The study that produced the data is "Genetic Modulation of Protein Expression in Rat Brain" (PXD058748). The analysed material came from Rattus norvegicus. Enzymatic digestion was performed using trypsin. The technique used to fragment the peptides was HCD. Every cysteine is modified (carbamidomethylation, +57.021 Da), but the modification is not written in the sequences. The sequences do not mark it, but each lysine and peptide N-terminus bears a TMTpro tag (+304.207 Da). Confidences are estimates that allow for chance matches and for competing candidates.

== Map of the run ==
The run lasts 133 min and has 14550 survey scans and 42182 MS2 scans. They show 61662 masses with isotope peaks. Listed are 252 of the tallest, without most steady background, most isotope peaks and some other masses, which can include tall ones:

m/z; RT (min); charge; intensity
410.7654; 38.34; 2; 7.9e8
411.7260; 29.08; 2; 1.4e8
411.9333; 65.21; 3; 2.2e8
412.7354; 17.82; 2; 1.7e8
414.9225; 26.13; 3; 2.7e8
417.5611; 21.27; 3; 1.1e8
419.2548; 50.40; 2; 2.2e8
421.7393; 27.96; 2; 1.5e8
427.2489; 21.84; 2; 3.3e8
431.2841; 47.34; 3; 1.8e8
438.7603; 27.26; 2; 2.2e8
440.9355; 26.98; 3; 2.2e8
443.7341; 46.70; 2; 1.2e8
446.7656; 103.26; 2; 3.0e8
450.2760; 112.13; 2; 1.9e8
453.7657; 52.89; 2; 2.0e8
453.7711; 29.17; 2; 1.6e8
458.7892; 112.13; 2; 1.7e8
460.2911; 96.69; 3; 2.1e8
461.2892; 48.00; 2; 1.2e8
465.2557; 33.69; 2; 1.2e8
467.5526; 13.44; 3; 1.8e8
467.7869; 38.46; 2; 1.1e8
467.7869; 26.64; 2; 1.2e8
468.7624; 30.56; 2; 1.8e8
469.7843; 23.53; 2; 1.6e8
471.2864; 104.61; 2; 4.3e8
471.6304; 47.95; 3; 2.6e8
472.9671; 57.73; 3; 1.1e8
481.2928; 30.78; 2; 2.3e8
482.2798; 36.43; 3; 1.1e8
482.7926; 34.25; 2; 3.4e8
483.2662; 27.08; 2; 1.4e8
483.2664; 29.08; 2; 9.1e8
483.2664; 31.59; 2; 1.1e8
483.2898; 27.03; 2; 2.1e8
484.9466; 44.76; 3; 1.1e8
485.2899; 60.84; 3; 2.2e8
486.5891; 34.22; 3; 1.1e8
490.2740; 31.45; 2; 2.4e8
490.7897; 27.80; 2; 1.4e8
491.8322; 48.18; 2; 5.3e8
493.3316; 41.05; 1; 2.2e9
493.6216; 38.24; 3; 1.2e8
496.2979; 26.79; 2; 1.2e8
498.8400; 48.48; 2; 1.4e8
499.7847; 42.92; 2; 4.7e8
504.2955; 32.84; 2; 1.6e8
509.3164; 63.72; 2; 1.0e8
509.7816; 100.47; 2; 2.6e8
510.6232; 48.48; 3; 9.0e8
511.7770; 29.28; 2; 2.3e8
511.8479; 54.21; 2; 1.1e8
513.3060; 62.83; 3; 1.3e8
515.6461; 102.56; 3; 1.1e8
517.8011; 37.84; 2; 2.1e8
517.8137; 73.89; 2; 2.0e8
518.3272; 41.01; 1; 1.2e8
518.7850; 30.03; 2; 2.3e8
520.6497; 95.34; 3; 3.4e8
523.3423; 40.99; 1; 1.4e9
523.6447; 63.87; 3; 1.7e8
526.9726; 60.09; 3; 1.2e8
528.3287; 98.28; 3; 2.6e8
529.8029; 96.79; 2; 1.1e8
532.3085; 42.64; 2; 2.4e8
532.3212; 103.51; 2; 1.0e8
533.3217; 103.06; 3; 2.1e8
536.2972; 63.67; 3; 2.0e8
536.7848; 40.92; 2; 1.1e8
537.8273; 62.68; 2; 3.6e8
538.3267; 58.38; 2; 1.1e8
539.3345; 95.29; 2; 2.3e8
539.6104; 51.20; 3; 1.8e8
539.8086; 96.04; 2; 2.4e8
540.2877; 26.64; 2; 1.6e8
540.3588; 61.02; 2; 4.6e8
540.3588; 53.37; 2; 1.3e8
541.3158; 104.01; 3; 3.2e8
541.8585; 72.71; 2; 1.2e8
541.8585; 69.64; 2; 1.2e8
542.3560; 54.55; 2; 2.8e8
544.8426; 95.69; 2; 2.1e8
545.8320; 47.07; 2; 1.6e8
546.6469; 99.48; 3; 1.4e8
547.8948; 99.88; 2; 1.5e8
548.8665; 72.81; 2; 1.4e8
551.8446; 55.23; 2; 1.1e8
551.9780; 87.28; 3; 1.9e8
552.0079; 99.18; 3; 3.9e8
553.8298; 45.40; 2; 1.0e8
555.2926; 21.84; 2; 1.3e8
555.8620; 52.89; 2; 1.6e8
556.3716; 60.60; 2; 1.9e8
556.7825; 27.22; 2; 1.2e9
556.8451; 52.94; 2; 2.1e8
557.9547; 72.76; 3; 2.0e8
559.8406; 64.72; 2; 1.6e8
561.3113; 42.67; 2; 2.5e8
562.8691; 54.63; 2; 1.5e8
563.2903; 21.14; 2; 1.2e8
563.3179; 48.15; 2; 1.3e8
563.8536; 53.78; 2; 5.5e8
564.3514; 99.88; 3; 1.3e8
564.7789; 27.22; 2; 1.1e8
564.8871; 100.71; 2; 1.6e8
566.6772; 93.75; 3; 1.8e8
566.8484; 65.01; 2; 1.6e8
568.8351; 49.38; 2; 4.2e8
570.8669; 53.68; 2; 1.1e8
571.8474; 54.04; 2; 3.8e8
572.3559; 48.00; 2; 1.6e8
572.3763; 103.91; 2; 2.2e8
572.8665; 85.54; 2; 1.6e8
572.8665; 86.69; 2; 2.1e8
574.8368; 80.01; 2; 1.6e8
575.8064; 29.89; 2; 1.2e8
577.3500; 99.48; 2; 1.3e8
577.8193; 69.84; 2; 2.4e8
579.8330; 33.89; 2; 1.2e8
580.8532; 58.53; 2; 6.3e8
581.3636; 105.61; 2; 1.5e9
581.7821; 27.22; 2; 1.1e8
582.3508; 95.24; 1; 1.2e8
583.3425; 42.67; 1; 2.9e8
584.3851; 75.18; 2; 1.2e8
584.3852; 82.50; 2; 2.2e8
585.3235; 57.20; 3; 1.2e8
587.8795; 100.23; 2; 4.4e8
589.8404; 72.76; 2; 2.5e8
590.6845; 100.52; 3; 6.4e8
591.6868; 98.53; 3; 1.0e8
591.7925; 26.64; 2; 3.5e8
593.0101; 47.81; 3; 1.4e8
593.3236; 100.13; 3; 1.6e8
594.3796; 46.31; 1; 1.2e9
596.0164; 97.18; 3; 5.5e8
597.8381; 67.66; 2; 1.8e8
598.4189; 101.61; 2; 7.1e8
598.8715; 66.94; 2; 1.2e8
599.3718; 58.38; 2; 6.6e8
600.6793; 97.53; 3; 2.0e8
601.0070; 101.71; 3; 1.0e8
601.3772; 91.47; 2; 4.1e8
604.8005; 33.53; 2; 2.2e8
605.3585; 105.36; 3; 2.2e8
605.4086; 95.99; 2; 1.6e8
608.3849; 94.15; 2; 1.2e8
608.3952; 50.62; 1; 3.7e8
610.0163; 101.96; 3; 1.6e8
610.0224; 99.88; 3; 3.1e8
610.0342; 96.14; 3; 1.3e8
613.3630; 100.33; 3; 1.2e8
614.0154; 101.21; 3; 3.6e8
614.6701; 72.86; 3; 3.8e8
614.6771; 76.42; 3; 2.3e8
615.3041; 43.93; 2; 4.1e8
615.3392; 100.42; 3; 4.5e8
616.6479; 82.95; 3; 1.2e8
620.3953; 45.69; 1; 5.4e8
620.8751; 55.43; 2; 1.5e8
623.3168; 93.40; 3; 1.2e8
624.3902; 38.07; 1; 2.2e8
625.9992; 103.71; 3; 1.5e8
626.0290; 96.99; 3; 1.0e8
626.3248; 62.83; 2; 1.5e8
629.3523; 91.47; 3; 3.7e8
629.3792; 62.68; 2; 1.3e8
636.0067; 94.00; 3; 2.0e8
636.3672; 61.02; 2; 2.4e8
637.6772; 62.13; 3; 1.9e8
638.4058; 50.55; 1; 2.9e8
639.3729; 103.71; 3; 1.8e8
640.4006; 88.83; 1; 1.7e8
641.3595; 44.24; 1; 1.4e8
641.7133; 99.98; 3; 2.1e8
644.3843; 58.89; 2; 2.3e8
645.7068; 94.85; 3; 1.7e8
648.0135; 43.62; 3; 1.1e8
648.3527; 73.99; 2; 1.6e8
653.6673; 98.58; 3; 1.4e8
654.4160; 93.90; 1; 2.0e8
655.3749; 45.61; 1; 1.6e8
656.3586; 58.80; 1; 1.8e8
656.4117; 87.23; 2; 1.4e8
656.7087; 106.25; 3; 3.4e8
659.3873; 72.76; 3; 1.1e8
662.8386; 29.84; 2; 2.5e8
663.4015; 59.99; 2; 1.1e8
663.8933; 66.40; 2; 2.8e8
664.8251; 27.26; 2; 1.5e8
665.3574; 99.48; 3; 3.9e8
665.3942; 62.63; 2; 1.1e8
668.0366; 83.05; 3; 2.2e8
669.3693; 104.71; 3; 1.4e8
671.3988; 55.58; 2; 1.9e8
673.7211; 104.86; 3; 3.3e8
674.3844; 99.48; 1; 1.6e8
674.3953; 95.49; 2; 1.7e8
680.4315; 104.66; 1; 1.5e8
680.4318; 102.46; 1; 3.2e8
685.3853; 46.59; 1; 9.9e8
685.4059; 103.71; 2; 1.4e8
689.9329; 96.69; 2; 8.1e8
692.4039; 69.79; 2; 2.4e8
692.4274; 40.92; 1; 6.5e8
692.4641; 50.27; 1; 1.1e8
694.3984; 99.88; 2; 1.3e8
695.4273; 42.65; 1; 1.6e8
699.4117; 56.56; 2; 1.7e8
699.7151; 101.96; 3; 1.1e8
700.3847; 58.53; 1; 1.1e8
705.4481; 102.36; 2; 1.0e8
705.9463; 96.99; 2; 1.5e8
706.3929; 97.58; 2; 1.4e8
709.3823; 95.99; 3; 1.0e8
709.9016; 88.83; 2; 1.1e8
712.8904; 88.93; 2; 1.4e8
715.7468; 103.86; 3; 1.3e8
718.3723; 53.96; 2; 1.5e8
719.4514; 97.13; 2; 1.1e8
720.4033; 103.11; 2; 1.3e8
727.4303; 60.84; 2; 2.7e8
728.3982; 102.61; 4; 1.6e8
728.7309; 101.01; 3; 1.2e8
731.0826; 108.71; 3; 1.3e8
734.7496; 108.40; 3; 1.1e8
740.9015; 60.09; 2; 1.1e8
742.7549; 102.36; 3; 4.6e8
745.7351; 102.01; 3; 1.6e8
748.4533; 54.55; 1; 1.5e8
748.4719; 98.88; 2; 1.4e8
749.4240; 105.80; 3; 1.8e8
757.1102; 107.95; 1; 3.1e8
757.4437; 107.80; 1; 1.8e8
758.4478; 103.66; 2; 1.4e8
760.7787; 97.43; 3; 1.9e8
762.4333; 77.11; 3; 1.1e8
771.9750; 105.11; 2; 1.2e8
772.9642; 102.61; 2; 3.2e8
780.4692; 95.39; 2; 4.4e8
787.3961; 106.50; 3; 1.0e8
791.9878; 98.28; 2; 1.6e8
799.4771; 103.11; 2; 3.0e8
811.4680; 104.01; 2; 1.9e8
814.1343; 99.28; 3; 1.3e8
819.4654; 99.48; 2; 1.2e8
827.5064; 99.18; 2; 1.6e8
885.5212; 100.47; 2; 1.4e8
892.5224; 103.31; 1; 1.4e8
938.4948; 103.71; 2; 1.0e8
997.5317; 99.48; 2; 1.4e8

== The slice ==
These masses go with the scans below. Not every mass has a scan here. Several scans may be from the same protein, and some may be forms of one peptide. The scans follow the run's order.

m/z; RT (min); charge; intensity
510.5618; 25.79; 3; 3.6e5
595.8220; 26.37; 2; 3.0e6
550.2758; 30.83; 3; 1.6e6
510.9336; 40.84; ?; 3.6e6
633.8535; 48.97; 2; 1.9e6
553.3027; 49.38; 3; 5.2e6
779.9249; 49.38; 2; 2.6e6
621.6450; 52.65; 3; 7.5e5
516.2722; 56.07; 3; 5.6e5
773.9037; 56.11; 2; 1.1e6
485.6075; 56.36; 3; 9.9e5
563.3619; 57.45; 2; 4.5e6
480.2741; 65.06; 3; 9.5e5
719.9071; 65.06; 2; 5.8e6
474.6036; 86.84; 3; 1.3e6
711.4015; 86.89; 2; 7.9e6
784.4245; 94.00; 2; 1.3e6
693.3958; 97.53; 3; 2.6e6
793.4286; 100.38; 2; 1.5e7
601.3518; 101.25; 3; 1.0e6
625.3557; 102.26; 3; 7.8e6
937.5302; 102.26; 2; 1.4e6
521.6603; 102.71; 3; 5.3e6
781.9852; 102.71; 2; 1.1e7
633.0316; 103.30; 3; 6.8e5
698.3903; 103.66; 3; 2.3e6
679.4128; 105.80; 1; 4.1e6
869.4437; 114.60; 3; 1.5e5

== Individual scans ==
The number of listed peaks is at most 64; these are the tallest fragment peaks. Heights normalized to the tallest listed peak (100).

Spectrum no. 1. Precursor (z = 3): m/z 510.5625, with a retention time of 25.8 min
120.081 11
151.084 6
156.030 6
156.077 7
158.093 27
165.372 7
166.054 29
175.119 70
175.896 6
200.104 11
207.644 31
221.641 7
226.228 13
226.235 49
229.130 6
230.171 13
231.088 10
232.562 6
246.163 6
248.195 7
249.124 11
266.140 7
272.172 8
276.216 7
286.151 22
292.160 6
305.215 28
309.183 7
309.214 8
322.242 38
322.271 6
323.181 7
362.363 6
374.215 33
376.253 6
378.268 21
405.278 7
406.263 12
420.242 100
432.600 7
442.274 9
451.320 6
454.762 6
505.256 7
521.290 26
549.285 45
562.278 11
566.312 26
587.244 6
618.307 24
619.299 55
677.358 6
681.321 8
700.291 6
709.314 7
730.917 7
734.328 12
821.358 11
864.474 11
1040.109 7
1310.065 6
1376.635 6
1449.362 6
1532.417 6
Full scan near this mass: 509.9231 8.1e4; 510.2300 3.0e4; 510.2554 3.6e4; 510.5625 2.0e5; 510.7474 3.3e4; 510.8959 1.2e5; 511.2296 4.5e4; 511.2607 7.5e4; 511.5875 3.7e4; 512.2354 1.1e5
Assignment: DECSDGGMAQR
Certainty: 99%
Lower-ranked matches: n/a
Source protein: Centrosomal protein 170B (Cep170b, D4A1G8)
Ion assignments:
158.09,y1-NH3
175.12,y1
200.10,internal AQ
286.15,y2-NH3
305.22,whole tag
374.22,y3
420.24,b1
505.26,y4
521.29,a2
549.29,b2
562.28,y5
619.30,y6
681.32,a3
709.31,b3
734.33,y7
821.36,y8

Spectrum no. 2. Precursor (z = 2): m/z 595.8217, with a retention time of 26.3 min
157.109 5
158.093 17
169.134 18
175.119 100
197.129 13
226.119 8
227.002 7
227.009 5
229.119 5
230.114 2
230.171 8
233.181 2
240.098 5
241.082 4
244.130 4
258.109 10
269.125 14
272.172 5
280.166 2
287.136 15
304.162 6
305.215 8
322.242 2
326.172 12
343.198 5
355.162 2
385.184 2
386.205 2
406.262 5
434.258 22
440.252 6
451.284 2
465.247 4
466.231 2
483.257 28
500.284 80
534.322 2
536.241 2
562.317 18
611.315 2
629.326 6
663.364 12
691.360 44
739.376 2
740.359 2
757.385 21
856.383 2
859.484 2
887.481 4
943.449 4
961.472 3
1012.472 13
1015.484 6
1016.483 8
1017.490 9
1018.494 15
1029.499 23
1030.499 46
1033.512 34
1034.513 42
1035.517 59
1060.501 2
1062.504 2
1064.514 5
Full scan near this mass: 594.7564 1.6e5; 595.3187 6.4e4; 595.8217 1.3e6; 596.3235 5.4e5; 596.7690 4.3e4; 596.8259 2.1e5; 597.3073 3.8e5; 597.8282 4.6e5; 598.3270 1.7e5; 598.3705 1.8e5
Assignment: EQEPVER
Certainty: 98%
Lower-ranked matches: n/a
Source protein: Death-inducer obliterator 1 (Dido1, A0A8I5ZXE0)
Ion assignments:
157.11,y1-H2O
158.09,y1-NH3
169.13,internal PV-CO
175.12,y1
197.13,internal PV
229.12,internal VE
230.11,internal QE-CO
240.10,internal QE-H2O
258.11,internal QE
287.14,y2-NH3
304.16,y2
305.22,whole tag
326.17,internal EPV
355.16,internal QEP
386.21,y3-NH3
406.26,a1
434.26,b1
483.26,y4-NH3
500.28,y4
534.32,a2
562.32,b2
611.32,y5-H2O
629.33,y5
663.36,a3
691.36,b3
739.38,y6-H2O
740.36,y6-NH3
757.39,y6
859.48,a5
887.48,b5

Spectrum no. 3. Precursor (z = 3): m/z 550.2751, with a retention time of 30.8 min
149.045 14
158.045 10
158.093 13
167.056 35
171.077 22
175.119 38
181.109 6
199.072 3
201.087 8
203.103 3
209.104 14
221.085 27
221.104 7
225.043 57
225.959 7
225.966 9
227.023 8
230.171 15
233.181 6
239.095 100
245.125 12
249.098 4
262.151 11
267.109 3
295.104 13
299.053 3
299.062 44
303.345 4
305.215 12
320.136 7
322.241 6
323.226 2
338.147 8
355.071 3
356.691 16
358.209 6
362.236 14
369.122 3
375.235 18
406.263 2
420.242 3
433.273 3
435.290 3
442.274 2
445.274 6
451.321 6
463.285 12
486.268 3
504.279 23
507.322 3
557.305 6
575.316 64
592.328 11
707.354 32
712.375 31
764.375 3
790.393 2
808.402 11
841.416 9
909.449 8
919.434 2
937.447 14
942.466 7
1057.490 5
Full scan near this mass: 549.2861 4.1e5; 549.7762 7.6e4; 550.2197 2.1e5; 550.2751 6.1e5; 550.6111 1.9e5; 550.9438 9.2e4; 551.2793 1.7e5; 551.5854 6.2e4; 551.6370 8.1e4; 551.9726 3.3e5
Assignment: GTEDTEHAEISR
Certainty: 99%
Lower-ranked matches: n/a
Source protein: Rho guanine nucleotide exchange factor 4 (Arhgef4, D3ZKB4)
Ion assignments:
158.09,y1-NH3
175.12,y1
181.11,internal HA-CO
201.09,internal AE
209.10,internal HA
245.13,y2-NH3
249.10,internal EH-H2O
262.15,y2
267.11,internal EH
305.22,whole tag
320.14,internal EHA-H2O
338.15,internal EHA
356.69,y6++
358.21,y3-NH3
362.24,b1
375.24,y3
435.29,a2
445.27,b2-H2O
463.29,b2
486.27,y4-H2O
504.28,y4
557.31,y5-H2O
575.32,y5
592.33,b3
707.35,b4
712.38,y6
790.39,b5-H2O
808.40,b5
841.42,y7
909.45,a6
919.43,b6-H2O
937.45,b6
942.47,y8
1057.49,y9

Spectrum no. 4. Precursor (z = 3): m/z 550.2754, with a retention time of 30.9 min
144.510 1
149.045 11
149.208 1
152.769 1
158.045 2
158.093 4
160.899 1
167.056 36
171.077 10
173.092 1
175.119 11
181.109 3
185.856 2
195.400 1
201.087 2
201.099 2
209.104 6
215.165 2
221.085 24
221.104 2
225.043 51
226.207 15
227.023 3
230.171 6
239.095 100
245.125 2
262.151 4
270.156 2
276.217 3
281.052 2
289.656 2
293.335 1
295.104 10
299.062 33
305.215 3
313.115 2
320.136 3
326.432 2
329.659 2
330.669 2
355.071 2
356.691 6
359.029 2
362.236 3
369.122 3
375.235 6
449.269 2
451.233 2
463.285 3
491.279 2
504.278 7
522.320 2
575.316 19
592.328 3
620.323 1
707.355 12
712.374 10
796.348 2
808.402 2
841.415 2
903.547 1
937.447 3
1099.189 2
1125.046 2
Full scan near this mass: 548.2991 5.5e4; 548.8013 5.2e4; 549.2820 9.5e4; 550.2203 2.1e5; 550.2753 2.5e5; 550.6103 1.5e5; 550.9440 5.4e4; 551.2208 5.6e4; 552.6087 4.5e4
The same precursor as scan 3 and at about the same time. The peaks in common include that scan's y1, y2, y3, y4, y5, y6, y6++ and y7.
Assignment: GTEDTEHAEISR
Certainty: 99%
Lower-ranked matches: n/a
Source protein: Rho guanine nucleotide exchange factor 4 (Arhgef4, D3ZKB4)
Ion assignments:
158.09,y1-NH3
175.12,y1
245.13,y2-NH3
262.15,y2
305.22,whole tag
356.69,y6++
362.24,b1
375.24,y3
451.23,internal HAEI
463.29,b2
504.28,y4
575.32,y5
592.33,b3
707.36,b4
712.37,y6
808.40,b5
841.42,y7
937.45,b6

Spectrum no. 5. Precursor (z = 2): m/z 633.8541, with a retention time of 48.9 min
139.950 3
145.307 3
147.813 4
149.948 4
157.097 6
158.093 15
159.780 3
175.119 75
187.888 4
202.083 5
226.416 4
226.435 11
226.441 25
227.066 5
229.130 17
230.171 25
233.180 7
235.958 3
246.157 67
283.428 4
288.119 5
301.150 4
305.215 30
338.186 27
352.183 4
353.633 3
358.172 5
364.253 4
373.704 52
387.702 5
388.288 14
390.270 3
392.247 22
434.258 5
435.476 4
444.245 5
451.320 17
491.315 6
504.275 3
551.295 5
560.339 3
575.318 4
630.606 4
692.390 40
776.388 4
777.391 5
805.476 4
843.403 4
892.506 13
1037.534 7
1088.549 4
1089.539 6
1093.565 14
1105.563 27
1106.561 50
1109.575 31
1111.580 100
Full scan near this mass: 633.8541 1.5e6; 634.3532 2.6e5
Assignment: SVSNLSEAR
Certainty: 99%
Lower-ranked matches: n/a
Source protein: Cyclin-dependent kinase-like 5 (Cdkl5, A0ABK0LP10)
Ion assignments:
158.09,y1-NH3
175.12,y1
229.13,y2-NH3
246.16,y2
288.12,internal SEA
301.15,internal VSN
305.22,whole tag
358.17,y3-NH3
364.25,a1
392.25,b1
491.32,b2
560.34,b3-H2O
575.32,y5
692.39,b4
776.39,y7
805.48,b5
892.51,b6

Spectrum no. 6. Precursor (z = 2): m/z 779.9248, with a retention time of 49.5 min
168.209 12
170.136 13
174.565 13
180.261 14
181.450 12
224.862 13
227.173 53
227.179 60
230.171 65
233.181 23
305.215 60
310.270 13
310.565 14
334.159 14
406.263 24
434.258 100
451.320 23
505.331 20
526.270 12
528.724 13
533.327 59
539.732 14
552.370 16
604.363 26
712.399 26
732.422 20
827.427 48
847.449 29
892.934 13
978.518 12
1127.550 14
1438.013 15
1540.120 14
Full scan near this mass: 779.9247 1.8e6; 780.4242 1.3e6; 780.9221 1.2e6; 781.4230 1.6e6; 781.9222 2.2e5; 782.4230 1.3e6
Assignment: EVAQDCTK
Certainty: 99%
Lower-ranked matches: n/a
Source protein: Mitochondrial import receptor subunit TOM70 (Tomm70, Q75Q39)
Ion assignments:
305.22,whole tag
406.26,a1
434.26,b1
451.32,y1
505.33,a2
533.33,b2
552.37,y2
604.36,b3
712.40,y3
732.42,b4
827.43,y4
847.45,b5

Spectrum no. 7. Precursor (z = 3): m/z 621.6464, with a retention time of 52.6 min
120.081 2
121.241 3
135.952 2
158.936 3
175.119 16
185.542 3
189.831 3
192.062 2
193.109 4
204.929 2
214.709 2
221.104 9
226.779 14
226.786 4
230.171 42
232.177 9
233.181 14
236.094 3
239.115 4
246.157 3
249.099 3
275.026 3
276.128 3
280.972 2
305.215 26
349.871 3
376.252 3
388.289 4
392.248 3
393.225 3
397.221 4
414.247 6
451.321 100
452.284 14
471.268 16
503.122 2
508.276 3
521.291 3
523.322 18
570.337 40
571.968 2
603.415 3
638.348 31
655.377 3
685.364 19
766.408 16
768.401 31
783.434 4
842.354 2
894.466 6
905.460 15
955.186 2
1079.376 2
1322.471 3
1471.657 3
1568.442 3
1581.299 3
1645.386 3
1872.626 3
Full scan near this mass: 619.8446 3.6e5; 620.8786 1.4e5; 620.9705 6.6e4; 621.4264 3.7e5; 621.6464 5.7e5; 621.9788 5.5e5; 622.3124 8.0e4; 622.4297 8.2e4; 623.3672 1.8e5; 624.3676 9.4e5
Assignment: FADQQHM[Oxidation]DVGPAAR
Certainty: 99%
Lower-ranked matches: n/a
Source protein: Disks large-associated protein 3 (Dlgap3, P97838)
Ion assignments:
120.08,imm F
175.12,y1
246.16,y2
305.22,whole tag
397.22,y4-NH3
414.25,y4
452.28,b1
471.27,y5
523.32,b2
570.34,y6
638.35,b3
685.36,y7
766.41,b4
768.40,y8-CH4SO
894.47,b5
905.46,y9-CH4SO

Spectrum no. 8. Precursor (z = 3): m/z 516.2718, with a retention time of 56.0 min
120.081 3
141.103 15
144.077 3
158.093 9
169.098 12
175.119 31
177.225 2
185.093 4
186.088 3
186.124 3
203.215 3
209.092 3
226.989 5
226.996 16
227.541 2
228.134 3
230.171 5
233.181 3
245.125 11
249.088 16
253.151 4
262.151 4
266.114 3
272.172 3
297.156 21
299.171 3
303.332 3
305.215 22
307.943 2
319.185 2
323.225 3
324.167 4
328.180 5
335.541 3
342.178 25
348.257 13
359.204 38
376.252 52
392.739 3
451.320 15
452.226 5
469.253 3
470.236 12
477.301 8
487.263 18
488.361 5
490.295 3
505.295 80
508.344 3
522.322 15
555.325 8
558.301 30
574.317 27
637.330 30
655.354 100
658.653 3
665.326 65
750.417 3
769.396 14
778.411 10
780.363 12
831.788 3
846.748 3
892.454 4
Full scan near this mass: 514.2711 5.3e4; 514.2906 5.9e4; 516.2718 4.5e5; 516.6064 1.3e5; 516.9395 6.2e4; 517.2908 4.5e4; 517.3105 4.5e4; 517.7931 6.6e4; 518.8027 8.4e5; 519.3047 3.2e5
Assignment: AECLNPAQPSR
Certainty: 99%
Lower-ranked matches: n/a
Source protein: Nidogen 1 (Nid1, F1LM84)
Ion assignments:
141.10,internal PA-CO
158.09,y1-NH3
169.10,internal PA
175.12,y1
185.09,internal PS
228.13,internal LN
245.13,y2-NH3
262.15,y2
297.16,internal PAQ
305.22,whole tag
328.18,y6++
342.18,y3-NH3
348.26,a1
359.20,y3
376.25,b1
469.25,y4-H2O
470.24,y4-NH3
477.30,a2
487.26,y4
505.30,b2
558.30,y5
637.33,a3
655.35,y6
665.33,b3
750.42,a4
769.40,y7
778.41,b4
892.45,b5

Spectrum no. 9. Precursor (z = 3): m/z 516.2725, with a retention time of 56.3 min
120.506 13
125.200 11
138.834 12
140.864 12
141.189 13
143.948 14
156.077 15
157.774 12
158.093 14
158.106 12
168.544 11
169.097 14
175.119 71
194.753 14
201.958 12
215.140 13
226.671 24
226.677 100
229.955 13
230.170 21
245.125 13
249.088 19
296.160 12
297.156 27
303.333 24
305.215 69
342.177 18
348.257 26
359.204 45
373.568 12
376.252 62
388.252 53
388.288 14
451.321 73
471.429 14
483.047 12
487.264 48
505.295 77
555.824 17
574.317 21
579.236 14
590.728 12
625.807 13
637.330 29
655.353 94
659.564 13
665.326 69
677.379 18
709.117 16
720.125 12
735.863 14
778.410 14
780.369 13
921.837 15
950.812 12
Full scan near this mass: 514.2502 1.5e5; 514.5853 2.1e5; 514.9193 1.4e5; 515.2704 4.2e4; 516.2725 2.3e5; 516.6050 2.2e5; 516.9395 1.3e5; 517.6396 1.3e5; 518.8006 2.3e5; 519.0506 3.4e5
The same precursor as scan 8 and at about the same time. Recurring here: that scan's b1, b2, b3, b4, y1, y3, y4 and y6.
Assignment: AECLNPAQPSR
Certainty: 99%
Lower-ranked matches: n/a
Source protein: Nidogen 1 (Nid1, F1LM84)
Ion assignments:
158.09,y1-NH3
169.10,internal PA
175.12,y1
245.13,y2-NH3
297.16,internal PAQ
305.22,whole tag
342.18,y3-NH3
348.26,a1
359.20,y3
376.25,b1
487.26,y4
505.30,b2
637.33,a3
655.35,y6
665.33,b3
778.41,b4

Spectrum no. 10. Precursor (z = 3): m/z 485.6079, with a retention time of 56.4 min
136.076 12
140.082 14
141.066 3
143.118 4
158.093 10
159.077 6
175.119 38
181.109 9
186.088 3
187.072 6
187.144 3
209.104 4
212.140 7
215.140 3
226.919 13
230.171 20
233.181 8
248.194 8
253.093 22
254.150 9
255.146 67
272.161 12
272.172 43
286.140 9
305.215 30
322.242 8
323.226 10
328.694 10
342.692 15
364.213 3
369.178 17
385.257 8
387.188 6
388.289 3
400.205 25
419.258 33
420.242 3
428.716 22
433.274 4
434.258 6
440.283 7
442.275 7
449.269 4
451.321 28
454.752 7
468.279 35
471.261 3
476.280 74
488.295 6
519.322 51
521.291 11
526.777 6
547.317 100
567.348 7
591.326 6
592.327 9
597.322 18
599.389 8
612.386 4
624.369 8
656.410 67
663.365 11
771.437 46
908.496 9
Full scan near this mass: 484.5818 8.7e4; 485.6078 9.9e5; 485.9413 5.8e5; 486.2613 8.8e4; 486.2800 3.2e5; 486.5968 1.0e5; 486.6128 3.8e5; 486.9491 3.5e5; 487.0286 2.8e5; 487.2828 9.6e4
Assignment: NGAHDGITIPR
Certainty: 99%
Lower-ranked matches: n/a
Source protein: HECT-type E3 ubiquitin transferase (Hecw1, A6K9C4)
Ion assignments:
158.09,y1-NH3
175.12,y1
181.11,internal AH-CO
187.14,internal IT-CO
209.10,internal AH
215.14,internal IT
253.09,internal HD
254.15,internal GIT-H2O
255.15,y2-NH3
272.16,internal GIT
272.17,y2
286.14,internal DGI
305.22,whole tag
342.69,b4++
385.26,y3
387.19,internal DGIT
400.21,b5++
419.26,b1
428.72,b6++
454.75,y8++
476.28,b2
519.32,a3
526.78,b8-H2O++
547.32,b3
592.33,b9++
599.39,y5
656.41,y6
771.44,y7
908.50,y8

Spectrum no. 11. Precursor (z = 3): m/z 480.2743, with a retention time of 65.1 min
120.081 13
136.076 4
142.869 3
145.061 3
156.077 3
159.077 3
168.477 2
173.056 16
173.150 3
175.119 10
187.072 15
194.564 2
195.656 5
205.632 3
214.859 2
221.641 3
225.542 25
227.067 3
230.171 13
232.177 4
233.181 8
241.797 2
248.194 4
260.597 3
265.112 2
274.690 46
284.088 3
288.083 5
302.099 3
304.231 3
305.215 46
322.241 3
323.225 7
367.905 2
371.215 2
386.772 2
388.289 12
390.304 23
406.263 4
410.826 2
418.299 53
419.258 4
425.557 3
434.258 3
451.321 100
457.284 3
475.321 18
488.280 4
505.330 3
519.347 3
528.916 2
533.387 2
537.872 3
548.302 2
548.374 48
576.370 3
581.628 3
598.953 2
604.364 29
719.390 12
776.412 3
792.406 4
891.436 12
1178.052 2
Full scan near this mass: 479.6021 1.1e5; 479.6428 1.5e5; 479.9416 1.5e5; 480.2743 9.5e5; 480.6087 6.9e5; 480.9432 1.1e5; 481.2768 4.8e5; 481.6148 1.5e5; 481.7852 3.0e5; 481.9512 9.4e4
Assignment: IGEDGDPK
Certainty: 99%
Lower-ranked matches: n/a
Source protein: RWD domain-containing protein 4 (Rwdd4, Q569B7)
Ion assignments:
145.06,internal DG-CO
159.08,internal GE-CO
173.06,internal DG
187.07,internal GE
274.69,y2++
284.09,internal GED-H2O
288.08,internal DGD
302.10,internal GED
305.22,whole tag
390.30,a1
418.30,b1
451.32,y1
475.32,b2
548.37,y2
576.37,a3
604.36,b3
719.39,b4
776.41,b5
891.44,b6

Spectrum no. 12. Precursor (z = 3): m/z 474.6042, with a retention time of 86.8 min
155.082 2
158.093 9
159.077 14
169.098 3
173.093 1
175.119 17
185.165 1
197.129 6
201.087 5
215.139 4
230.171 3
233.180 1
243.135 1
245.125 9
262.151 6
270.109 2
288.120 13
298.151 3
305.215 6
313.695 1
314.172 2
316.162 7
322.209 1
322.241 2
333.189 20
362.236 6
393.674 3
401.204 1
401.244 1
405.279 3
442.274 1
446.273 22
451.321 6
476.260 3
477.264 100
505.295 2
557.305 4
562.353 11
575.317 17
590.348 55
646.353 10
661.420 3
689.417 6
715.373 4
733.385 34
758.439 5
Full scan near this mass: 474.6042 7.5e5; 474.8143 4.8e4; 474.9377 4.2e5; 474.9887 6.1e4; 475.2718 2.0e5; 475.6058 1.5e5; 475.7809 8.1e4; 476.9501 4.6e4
Assignment: GDLVSAEIASR
Certainty: 99%
Lower-ranked matches: n/a
Source protein: Proline-rich transmembrane protein 1 (Prrt1, Q6MG82)
Ion assignments:
158.09,y1-NH3
159.08,internal SA
173.09,internal AE-CO
175.12,y1
201.09,internal AE
215.14,internal EI-CO
243.14,internal EI
245.13,y2-NH3
262.15,y2
270.11,internal SAE-H2O
288.12,internal SAE
305.22,whole tag
314.17,internal AEI
316.16,y3-NH3
333.19,y3
362.24,b1
401.20,internal SAEI
446.27,y4
477.26,b2
557.31,y5-H2O
562.35,a3
575.32,y5
590.35,b3
646.35,y6
661.42,a4
689.42,b4
715.37,y7-H2O
733.39,y7
758.44,b5-H2O

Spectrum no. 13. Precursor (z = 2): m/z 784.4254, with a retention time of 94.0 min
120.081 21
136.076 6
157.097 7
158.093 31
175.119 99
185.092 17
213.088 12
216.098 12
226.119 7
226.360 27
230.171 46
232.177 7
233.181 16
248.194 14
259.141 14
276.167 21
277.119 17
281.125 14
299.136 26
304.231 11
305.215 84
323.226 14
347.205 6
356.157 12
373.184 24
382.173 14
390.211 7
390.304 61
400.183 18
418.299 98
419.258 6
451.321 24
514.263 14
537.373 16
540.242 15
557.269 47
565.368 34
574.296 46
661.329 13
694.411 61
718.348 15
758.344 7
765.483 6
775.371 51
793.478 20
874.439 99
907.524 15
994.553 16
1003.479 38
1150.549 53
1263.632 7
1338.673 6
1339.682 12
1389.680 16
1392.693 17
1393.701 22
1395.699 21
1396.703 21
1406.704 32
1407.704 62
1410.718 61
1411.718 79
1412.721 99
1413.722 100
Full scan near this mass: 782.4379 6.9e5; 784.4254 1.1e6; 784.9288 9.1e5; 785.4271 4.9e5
Assignment: LFEVGGSPSNTR
Certainty: 99%
Lower-ranked matches: n/a
Source protein: Serine/threonine-protein phosphatase (Ppp3cc, E2CWF0)
Ion assignments:
120.08,imm F
157.10,internal VG
158.09,y1-NH3
175.12,y1
185.09,internal SP
216.10,internal NT
259.14,y2-NH3
276.17,y2
277.12,internal FE
281.13,internal PSN-H2O
299.14,internal PSN
305.22,whole tag
373.18,y3-NH3
390.21,y3
390.30,a1
400.18,internal PSNT
418.30,b1
537.37,a2
557.27,y5-NH3
565.37,b2
574.30,y5
661.33,y6
694.41,b3
718.35,y7
758.34,y8-NH3
765.48,a4
775.37,y8
793.48,b4
874.44,y9
907.52,b6
994.55,b7
1003.48,y10
1150.55,y11

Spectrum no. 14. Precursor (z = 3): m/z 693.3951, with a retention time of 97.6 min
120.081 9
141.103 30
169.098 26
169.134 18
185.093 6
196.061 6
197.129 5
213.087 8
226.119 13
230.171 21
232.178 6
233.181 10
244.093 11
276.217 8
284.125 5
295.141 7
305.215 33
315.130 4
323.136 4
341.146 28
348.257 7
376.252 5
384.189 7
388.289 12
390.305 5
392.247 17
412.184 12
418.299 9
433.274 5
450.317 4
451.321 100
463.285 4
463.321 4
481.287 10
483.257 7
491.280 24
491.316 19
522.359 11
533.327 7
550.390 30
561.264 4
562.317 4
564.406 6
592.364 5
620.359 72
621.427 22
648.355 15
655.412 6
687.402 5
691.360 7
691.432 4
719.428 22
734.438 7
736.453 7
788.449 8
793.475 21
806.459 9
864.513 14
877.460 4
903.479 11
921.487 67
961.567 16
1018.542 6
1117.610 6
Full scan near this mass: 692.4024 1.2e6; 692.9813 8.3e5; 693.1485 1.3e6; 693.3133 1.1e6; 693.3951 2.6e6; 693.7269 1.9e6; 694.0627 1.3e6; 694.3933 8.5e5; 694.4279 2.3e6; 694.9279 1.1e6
Assignment: SVEVSDPVPAGDAVK
Certainty: 99%
Lower-ranked matches: n/a
Source protein: Protein-glutamine gamma-glutamyltransferase 2 (Tgm2, Q9WVJ6)
Ion assignments:
141.10,internal PA-CO
169.10,internal PA
169.13,internal PV-CO
185.09,internal DP-CO
197.13,internal PV
213.09,internal DP
226.12,internal PAG
244.09,internal AGD
305.22,whole tag
315.13,internal AGDA
341.15,internal PAGD
392.25,b1
412.18,internal PAGDA
451.32,y1
463.32,a2
481.29,y7++
491.32,b2
550.39,y2
592.36,a3
620.36,b3
621.43,y3
691.43,a4
719.43,b4
736.45,y4
788.45,b5-H2O
793.48,y5
806.46,b5
864.51,y6
903.48,b6-H2O
921.49,b6
961.57,y7
1018.54,b7
1117.61,b8

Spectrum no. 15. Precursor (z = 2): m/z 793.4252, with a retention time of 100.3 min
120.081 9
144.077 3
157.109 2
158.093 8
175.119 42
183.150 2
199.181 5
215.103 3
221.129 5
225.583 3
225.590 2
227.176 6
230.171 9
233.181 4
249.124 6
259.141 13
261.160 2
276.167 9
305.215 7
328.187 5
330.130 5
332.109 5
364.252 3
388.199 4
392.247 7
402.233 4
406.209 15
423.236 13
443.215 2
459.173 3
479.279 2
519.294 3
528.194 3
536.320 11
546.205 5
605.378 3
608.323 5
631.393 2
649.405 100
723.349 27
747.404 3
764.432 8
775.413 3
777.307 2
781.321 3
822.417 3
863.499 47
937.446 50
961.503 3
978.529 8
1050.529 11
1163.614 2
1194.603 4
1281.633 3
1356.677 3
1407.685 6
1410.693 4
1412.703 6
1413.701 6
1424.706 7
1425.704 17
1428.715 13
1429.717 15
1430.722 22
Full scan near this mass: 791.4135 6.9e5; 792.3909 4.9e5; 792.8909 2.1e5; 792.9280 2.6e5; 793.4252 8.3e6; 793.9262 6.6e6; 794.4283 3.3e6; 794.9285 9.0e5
Assignment: SSEDVDIIFTR
Certainty: 99%
Lower-ranked matches: n/a
Source protein: Rap guanine nucleotide exchange factor 4 (Rapgef4, A0A8I6A857)
Ion assignments:
120.08,imm F
157.11,y1-H2O
158.09,y1-NH3
175.12,y1
199.18,internal II-CO
215.10,internal DV
221.13,internal FT-CO
227.18,internal II
249.12,internal FT
259.14,y2-NH3
261.16,internal IF
276.17,y2
305.22,whole tag
328.19,internal VDI
330.13,internal DVD
332.11,internal SED
364.25,a1
392.25,b1
406.21,y3-NH3
423.24,y3
443.22,internal DVDI
459.17,internal EDVD
479.28,b2
519.29,y4-NH3
536.32,y4
608.32,b3
631.39,y5-H2O
649.41,y5
723.35,b4
747.40,y6-NH3
764.43,y6
822.42,b5
863.50,y7
937.45,b6
961.50,y8-NH3
978.53,y8
1050.53,b7
1163.61,b8
1194.60,y10

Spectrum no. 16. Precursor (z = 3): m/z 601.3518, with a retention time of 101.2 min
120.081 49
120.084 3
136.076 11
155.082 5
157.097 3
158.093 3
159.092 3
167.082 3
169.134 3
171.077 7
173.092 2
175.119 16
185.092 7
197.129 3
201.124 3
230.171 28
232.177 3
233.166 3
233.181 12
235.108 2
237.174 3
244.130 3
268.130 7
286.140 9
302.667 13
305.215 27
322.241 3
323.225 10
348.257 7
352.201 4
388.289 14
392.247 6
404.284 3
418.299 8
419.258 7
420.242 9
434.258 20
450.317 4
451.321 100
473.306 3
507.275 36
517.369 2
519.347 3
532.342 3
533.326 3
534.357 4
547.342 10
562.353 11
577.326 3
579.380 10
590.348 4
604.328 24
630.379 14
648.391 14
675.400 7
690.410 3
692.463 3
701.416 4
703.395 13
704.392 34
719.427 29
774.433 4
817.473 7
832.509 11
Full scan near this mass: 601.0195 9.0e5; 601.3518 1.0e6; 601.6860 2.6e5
Assignment: SDPVATSFLQK as its M+1 isotope
Certainty: 90%
Lower-ranked matches: n/a
Ion assignments:
120.08,imm F
305.22,whole tag
392.25,b1
451.32,y1
507.28,b2
562.35,y2-NH3
579.38,y2
604.33,b3
675.40,a4
692.46,y3
703.40,b4
704.39,b4 isotope
774.43,b5

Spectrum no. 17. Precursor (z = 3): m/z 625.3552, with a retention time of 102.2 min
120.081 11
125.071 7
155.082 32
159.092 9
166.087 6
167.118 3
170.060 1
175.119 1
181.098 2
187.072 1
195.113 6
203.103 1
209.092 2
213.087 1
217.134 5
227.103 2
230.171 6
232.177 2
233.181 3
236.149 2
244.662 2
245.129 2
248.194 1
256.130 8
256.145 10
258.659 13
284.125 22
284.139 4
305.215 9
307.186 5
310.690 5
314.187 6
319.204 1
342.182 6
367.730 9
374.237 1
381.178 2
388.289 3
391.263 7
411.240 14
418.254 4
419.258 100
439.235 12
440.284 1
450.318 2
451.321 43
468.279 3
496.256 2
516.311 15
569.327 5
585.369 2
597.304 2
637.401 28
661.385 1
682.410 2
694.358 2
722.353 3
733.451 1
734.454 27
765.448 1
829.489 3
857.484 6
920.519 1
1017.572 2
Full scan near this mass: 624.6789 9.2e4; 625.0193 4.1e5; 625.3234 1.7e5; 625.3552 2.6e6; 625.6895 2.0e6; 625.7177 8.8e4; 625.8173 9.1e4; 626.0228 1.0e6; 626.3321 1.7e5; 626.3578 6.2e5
Assignment: NPPPFPGEPWK
Certainty: 99%
Lower-ranked matches: n/a
Source protein: Heat shock protein beta-8 (Hspb8, Q9EPX0)
Ion assignments:
120.08,imm F
155.08,internal PG
159.09,imm W
167.12,internal PP-CO
187.07,internal GE
195.11,internal PP
209.09,internal EP-H2O
217.13,internal PF-CO
227.10,internal EP
245.13,internal PF
256.15,internal PW-CO
284.13,internal PGE
284.14,internal PW
305.22,whole tag
310.69,y2-NH3++
319.20,y2++
342.18,internal PPF
367.73,y3++
381.18,internal PGEP
391.26,a1
419.26,b1
439.24,internal PPPF
451.32,y1
496.26,internal PPFPG
516.31,b2
585.37,a3
637.40,y2
734.45,y3
829.49,a5
857.48,b5
920.52,y5
1017.57,y6

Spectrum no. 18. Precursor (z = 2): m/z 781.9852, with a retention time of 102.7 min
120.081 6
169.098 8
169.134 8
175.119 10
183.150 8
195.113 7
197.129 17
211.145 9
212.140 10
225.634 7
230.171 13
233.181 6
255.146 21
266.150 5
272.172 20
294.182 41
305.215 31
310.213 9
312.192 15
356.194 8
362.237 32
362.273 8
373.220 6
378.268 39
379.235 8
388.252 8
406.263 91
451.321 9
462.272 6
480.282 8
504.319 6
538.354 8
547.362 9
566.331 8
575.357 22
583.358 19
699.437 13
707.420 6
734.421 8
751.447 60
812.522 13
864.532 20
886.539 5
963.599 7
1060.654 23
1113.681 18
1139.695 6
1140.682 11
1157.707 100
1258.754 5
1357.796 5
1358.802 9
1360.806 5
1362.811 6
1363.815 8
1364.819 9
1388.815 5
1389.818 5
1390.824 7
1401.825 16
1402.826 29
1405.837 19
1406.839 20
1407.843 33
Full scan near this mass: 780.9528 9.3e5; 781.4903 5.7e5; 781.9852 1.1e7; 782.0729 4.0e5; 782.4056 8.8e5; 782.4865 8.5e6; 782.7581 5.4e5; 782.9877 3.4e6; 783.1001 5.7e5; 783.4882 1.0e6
Assignment: TPPVLPAPLTPR
Certainty: 99%
Lower-ranked matches: n/a
Source protein: Centrosomal protein 170B (Cep170b, D4A1G8)
Ion assignments:
169.10,internal PA
169.13,internal PV-CO
175.12,y1
183.15,internal LP-CO
195.11,internal PP
197.13,internal PV
211.15,internal LP
255.15,y2-NH3
266.15,internal PAP
272.17,y2
294.18,internal PPV
305.22,whole tag
310.21,internal PVL
312.19,internal PLT
356.19,y3-NH3
373.22,y3
378.27,a1
379.24,internal LPAP
406.26,b1
480.28,internal PAPLT
504.32,internal PPVLP
566.33,y5-NH3
575.36,internal PPVLPA
583.36,y5
699.44,b4
734.42,y7-NH3
751.45,y7
812.52,b5
864.53,y8
963.60,y9
1060.65,y10
1139.70,y11-H2O
1140.68,y11-NH3
1157.71,y11

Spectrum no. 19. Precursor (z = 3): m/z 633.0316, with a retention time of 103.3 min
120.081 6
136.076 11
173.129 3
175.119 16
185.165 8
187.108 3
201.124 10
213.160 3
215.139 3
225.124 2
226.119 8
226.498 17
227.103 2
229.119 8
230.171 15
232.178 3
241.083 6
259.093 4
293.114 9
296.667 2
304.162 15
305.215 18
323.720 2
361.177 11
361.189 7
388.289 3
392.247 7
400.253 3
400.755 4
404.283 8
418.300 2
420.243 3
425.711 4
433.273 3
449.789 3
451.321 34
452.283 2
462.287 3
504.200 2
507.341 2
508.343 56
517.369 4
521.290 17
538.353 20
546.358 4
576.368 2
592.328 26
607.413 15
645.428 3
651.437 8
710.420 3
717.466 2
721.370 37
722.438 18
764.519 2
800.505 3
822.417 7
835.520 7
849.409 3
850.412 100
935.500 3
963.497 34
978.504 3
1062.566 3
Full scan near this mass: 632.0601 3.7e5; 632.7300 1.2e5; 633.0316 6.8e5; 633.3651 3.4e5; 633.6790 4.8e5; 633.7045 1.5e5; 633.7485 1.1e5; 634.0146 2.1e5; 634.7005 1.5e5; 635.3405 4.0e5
Assignment: SEAEELVIDVGK
Certainty: 99%
Lower-ranked matches: n/a
Source protein: Nuclear receptor co-repressor 2 (Ncor2, A0A0G2JU91)
Ion assignments:
185.17,internal LV-CO
201.12,internal ID-CO
213.16,internal LV
229.12,internal ID
241.08,internal EE-H2O
259.09,internal EE
305.22,whole tag
392.25,b1
451.32,y1
508.34,y2
521.29,b2
592.33,b3
607.41,y3
721.37,b4
722.44,y4
822.42,a5
835.52,y5
850.41,b5
935.50,a6
963.50,b6
1062.57,b7

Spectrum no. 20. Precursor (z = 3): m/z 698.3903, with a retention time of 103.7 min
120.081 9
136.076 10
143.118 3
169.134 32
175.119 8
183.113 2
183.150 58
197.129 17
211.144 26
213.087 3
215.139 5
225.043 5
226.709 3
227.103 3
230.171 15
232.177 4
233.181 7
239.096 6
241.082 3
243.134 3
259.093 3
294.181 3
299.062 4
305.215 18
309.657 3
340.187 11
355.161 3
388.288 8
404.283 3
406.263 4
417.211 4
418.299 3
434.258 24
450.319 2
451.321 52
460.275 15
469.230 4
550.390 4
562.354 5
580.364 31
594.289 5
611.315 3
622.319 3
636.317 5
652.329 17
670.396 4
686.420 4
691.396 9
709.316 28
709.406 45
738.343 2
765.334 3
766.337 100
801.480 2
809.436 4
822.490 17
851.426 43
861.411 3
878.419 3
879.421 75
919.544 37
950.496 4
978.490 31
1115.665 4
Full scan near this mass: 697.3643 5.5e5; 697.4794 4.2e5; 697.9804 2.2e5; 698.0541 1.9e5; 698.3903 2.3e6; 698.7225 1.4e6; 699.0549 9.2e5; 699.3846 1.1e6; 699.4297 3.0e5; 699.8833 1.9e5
Assignment: ECDGIVPVPLEEK
Certainty: 99%
Lower-ranked matches: n/a
Source protein: Small ribosomal subunit protein bS6m (Mrps6, F1M6D0)
Ion assignments:
169.13,internal VP-CO
183.15,internal PL-CO
197.13,internal VP
211.14,internal PL
215.14,internal LE-CO
241.08,internal EE-H2O
243.13,internal LE
259.09,internal EE
294.18,internal PVP
305.22,whole tag
340.19,internal PLE
406.26,a1
434.26,b1
451.32,y1
460.28,y5++
469.23,internal PLEE
562.35,y2-H2O
580.36,y2
594.29,b2
691.40,y3-H2O
709.32,b3
709.41,y3
738.34,a4
766.34,b4
822.49,y4
851.43,a5
861.41,b5-H2O
879.42,b5
919.54,y5
950.50,a6
978.49,b6
1115.67,y7

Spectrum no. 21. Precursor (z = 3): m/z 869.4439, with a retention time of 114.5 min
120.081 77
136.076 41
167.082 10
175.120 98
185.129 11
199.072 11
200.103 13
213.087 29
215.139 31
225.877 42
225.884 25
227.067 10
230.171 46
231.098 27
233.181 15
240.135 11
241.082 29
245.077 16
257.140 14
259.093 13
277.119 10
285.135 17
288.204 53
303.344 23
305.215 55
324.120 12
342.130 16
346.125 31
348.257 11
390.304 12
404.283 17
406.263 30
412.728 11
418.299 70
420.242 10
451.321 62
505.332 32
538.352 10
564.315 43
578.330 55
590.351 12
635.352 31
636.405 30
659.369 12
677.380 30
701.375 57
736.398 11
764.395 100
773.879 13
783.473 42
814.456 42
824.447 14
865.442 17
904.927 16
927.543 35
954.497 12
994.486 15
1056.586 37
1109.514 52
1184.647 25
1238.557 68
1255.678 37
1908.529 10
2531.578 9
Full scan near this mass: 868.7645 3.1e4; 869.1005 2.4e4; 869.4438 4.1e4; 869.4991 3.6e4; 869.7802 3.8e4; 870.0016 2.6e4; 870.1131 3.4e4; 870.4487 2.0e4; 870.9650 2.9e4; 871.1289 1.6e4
Assignment: LCGETEDELAQELIHFELR
Certainty: 99%
Lower-ranked matches: n/a
Source protein: Rho GTPase-activating protein 44 (Arhgap44, F1LQX4)
Ion assignments:
120.08,imm F
175.12,y1
185.13,internal LA
200.10,internal AQ
213.09,internal ET-H2O
227.07,internal ED-H2O
231.10,internal ET
245.08,internal ED
257.14,internal HF-CO
277.12,internal FE
285.14,internal HF
288.20,y2
305.22,whole tag
346.13,internal TED
390.30,a1
418.30,b1
564.32,y4
578.33,b2
635.35,b3
701.38,y5
736.40,a4
764.40,b4
814.46,y6
865.44,b5
927.54,y7
994.49,b6
1056.59,y8
1109.51,b7
1184.65,y9
1238.56,b8
1255.68,y10

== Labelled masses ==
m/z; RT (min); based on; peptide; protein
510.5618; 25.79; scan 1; DECSDGGMAQR; Cep170b
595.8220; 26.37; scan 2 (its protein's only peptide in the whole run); EQEPVER; Dido1 (rests on one peptide)
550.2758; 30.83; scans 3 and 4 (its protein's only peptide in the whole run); GTEDTEHAEISR; Arhgef4 (rests on one peptide)
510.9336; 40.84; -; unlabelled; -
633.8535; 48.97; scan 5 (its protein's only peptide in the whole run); SVSNLSEAR; Cdkl5 (rests on one peptide)
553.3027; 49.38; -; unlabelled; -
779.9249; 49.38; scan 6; EVAQDCTK; Tomm70
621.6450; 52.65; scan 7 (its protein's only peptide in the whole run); FADQQHM[Oxidation]DVGPAAR; Dlgap3 (rests on one peptide)
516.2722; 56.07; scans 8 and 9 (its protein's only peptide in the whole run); AECLNPAQPSR; Nid1 (rests on one peptide)
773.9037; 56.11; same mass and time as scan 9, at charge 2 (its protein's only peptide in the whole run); AECLNPAQPSR; Nid1 (rests on one peptide)
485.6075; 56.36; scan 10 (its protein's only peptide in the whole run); NGAHDGITIPR; Hecw1 (rests on one peptide)
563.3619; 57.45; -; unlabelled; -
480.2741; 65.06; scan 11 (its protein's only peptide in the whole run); IGEDGDPK; Rwdd4 (rests on one peptide)
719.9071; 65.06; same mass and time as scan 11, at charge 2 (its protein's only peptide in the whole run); IGEDGDPK; Rwdd4 (rests on one peptide)
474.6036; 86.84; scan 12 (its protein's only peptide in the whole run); GDLVSAEIASR; Prrt1 (rests on one peptide)
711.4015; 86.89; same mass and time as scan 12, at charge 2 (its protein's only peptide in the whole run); GDLVSAEIASR; Prrt1 (rests on one peptide)
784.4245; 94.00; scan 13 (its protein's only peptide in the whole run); LFEVGGSPSNTR; Ppp3cc (rests on one peptide)
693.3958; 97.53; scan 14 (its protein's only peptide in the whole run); SVEVSDPVPAGDAVK; Tgm2 (rests on one peptide)
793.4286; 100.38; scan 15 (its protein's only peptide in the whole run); SSEDVDIIFTR; Rapgef4 (rests on one peptide)
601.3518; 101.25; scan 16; SDPVATSFLQK as its M+1 isotope; -
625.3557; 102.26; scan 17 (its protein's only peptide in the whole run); NPPPFPGEPWK; Hspb8 (rests on one peptide)
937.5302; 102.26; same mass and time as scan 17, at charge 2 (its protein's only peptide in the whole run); NPPPFPGEPWK; Hspb8 (rests on one peptide)
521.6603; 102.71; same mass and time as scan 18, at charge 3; TPPVLPAPLTPR; Cep170b
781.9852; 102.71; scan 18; TPPVLPAPLTPR; Cep170b
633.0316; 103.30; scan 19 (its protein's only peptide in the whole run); SEAEELVIDVGK; Ncor2 (rests on one peptide)
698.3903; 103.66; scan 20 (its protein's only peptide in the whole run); ECDGIVPVPLEEK; Mrps6 (rests on one peptide)
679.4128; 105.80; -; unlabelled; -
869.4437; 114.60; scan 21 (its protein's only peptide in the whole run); LCGETEDELAQELIHFELR; Arhgap44 (rests on one peptide)

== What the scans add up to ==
- Scans 1 and 18: 2 peptides of Centrosomal protein 170B (Cep170b, D4A1G8). These scans cover residues 520-531 and 615-625 of its 1575 residues.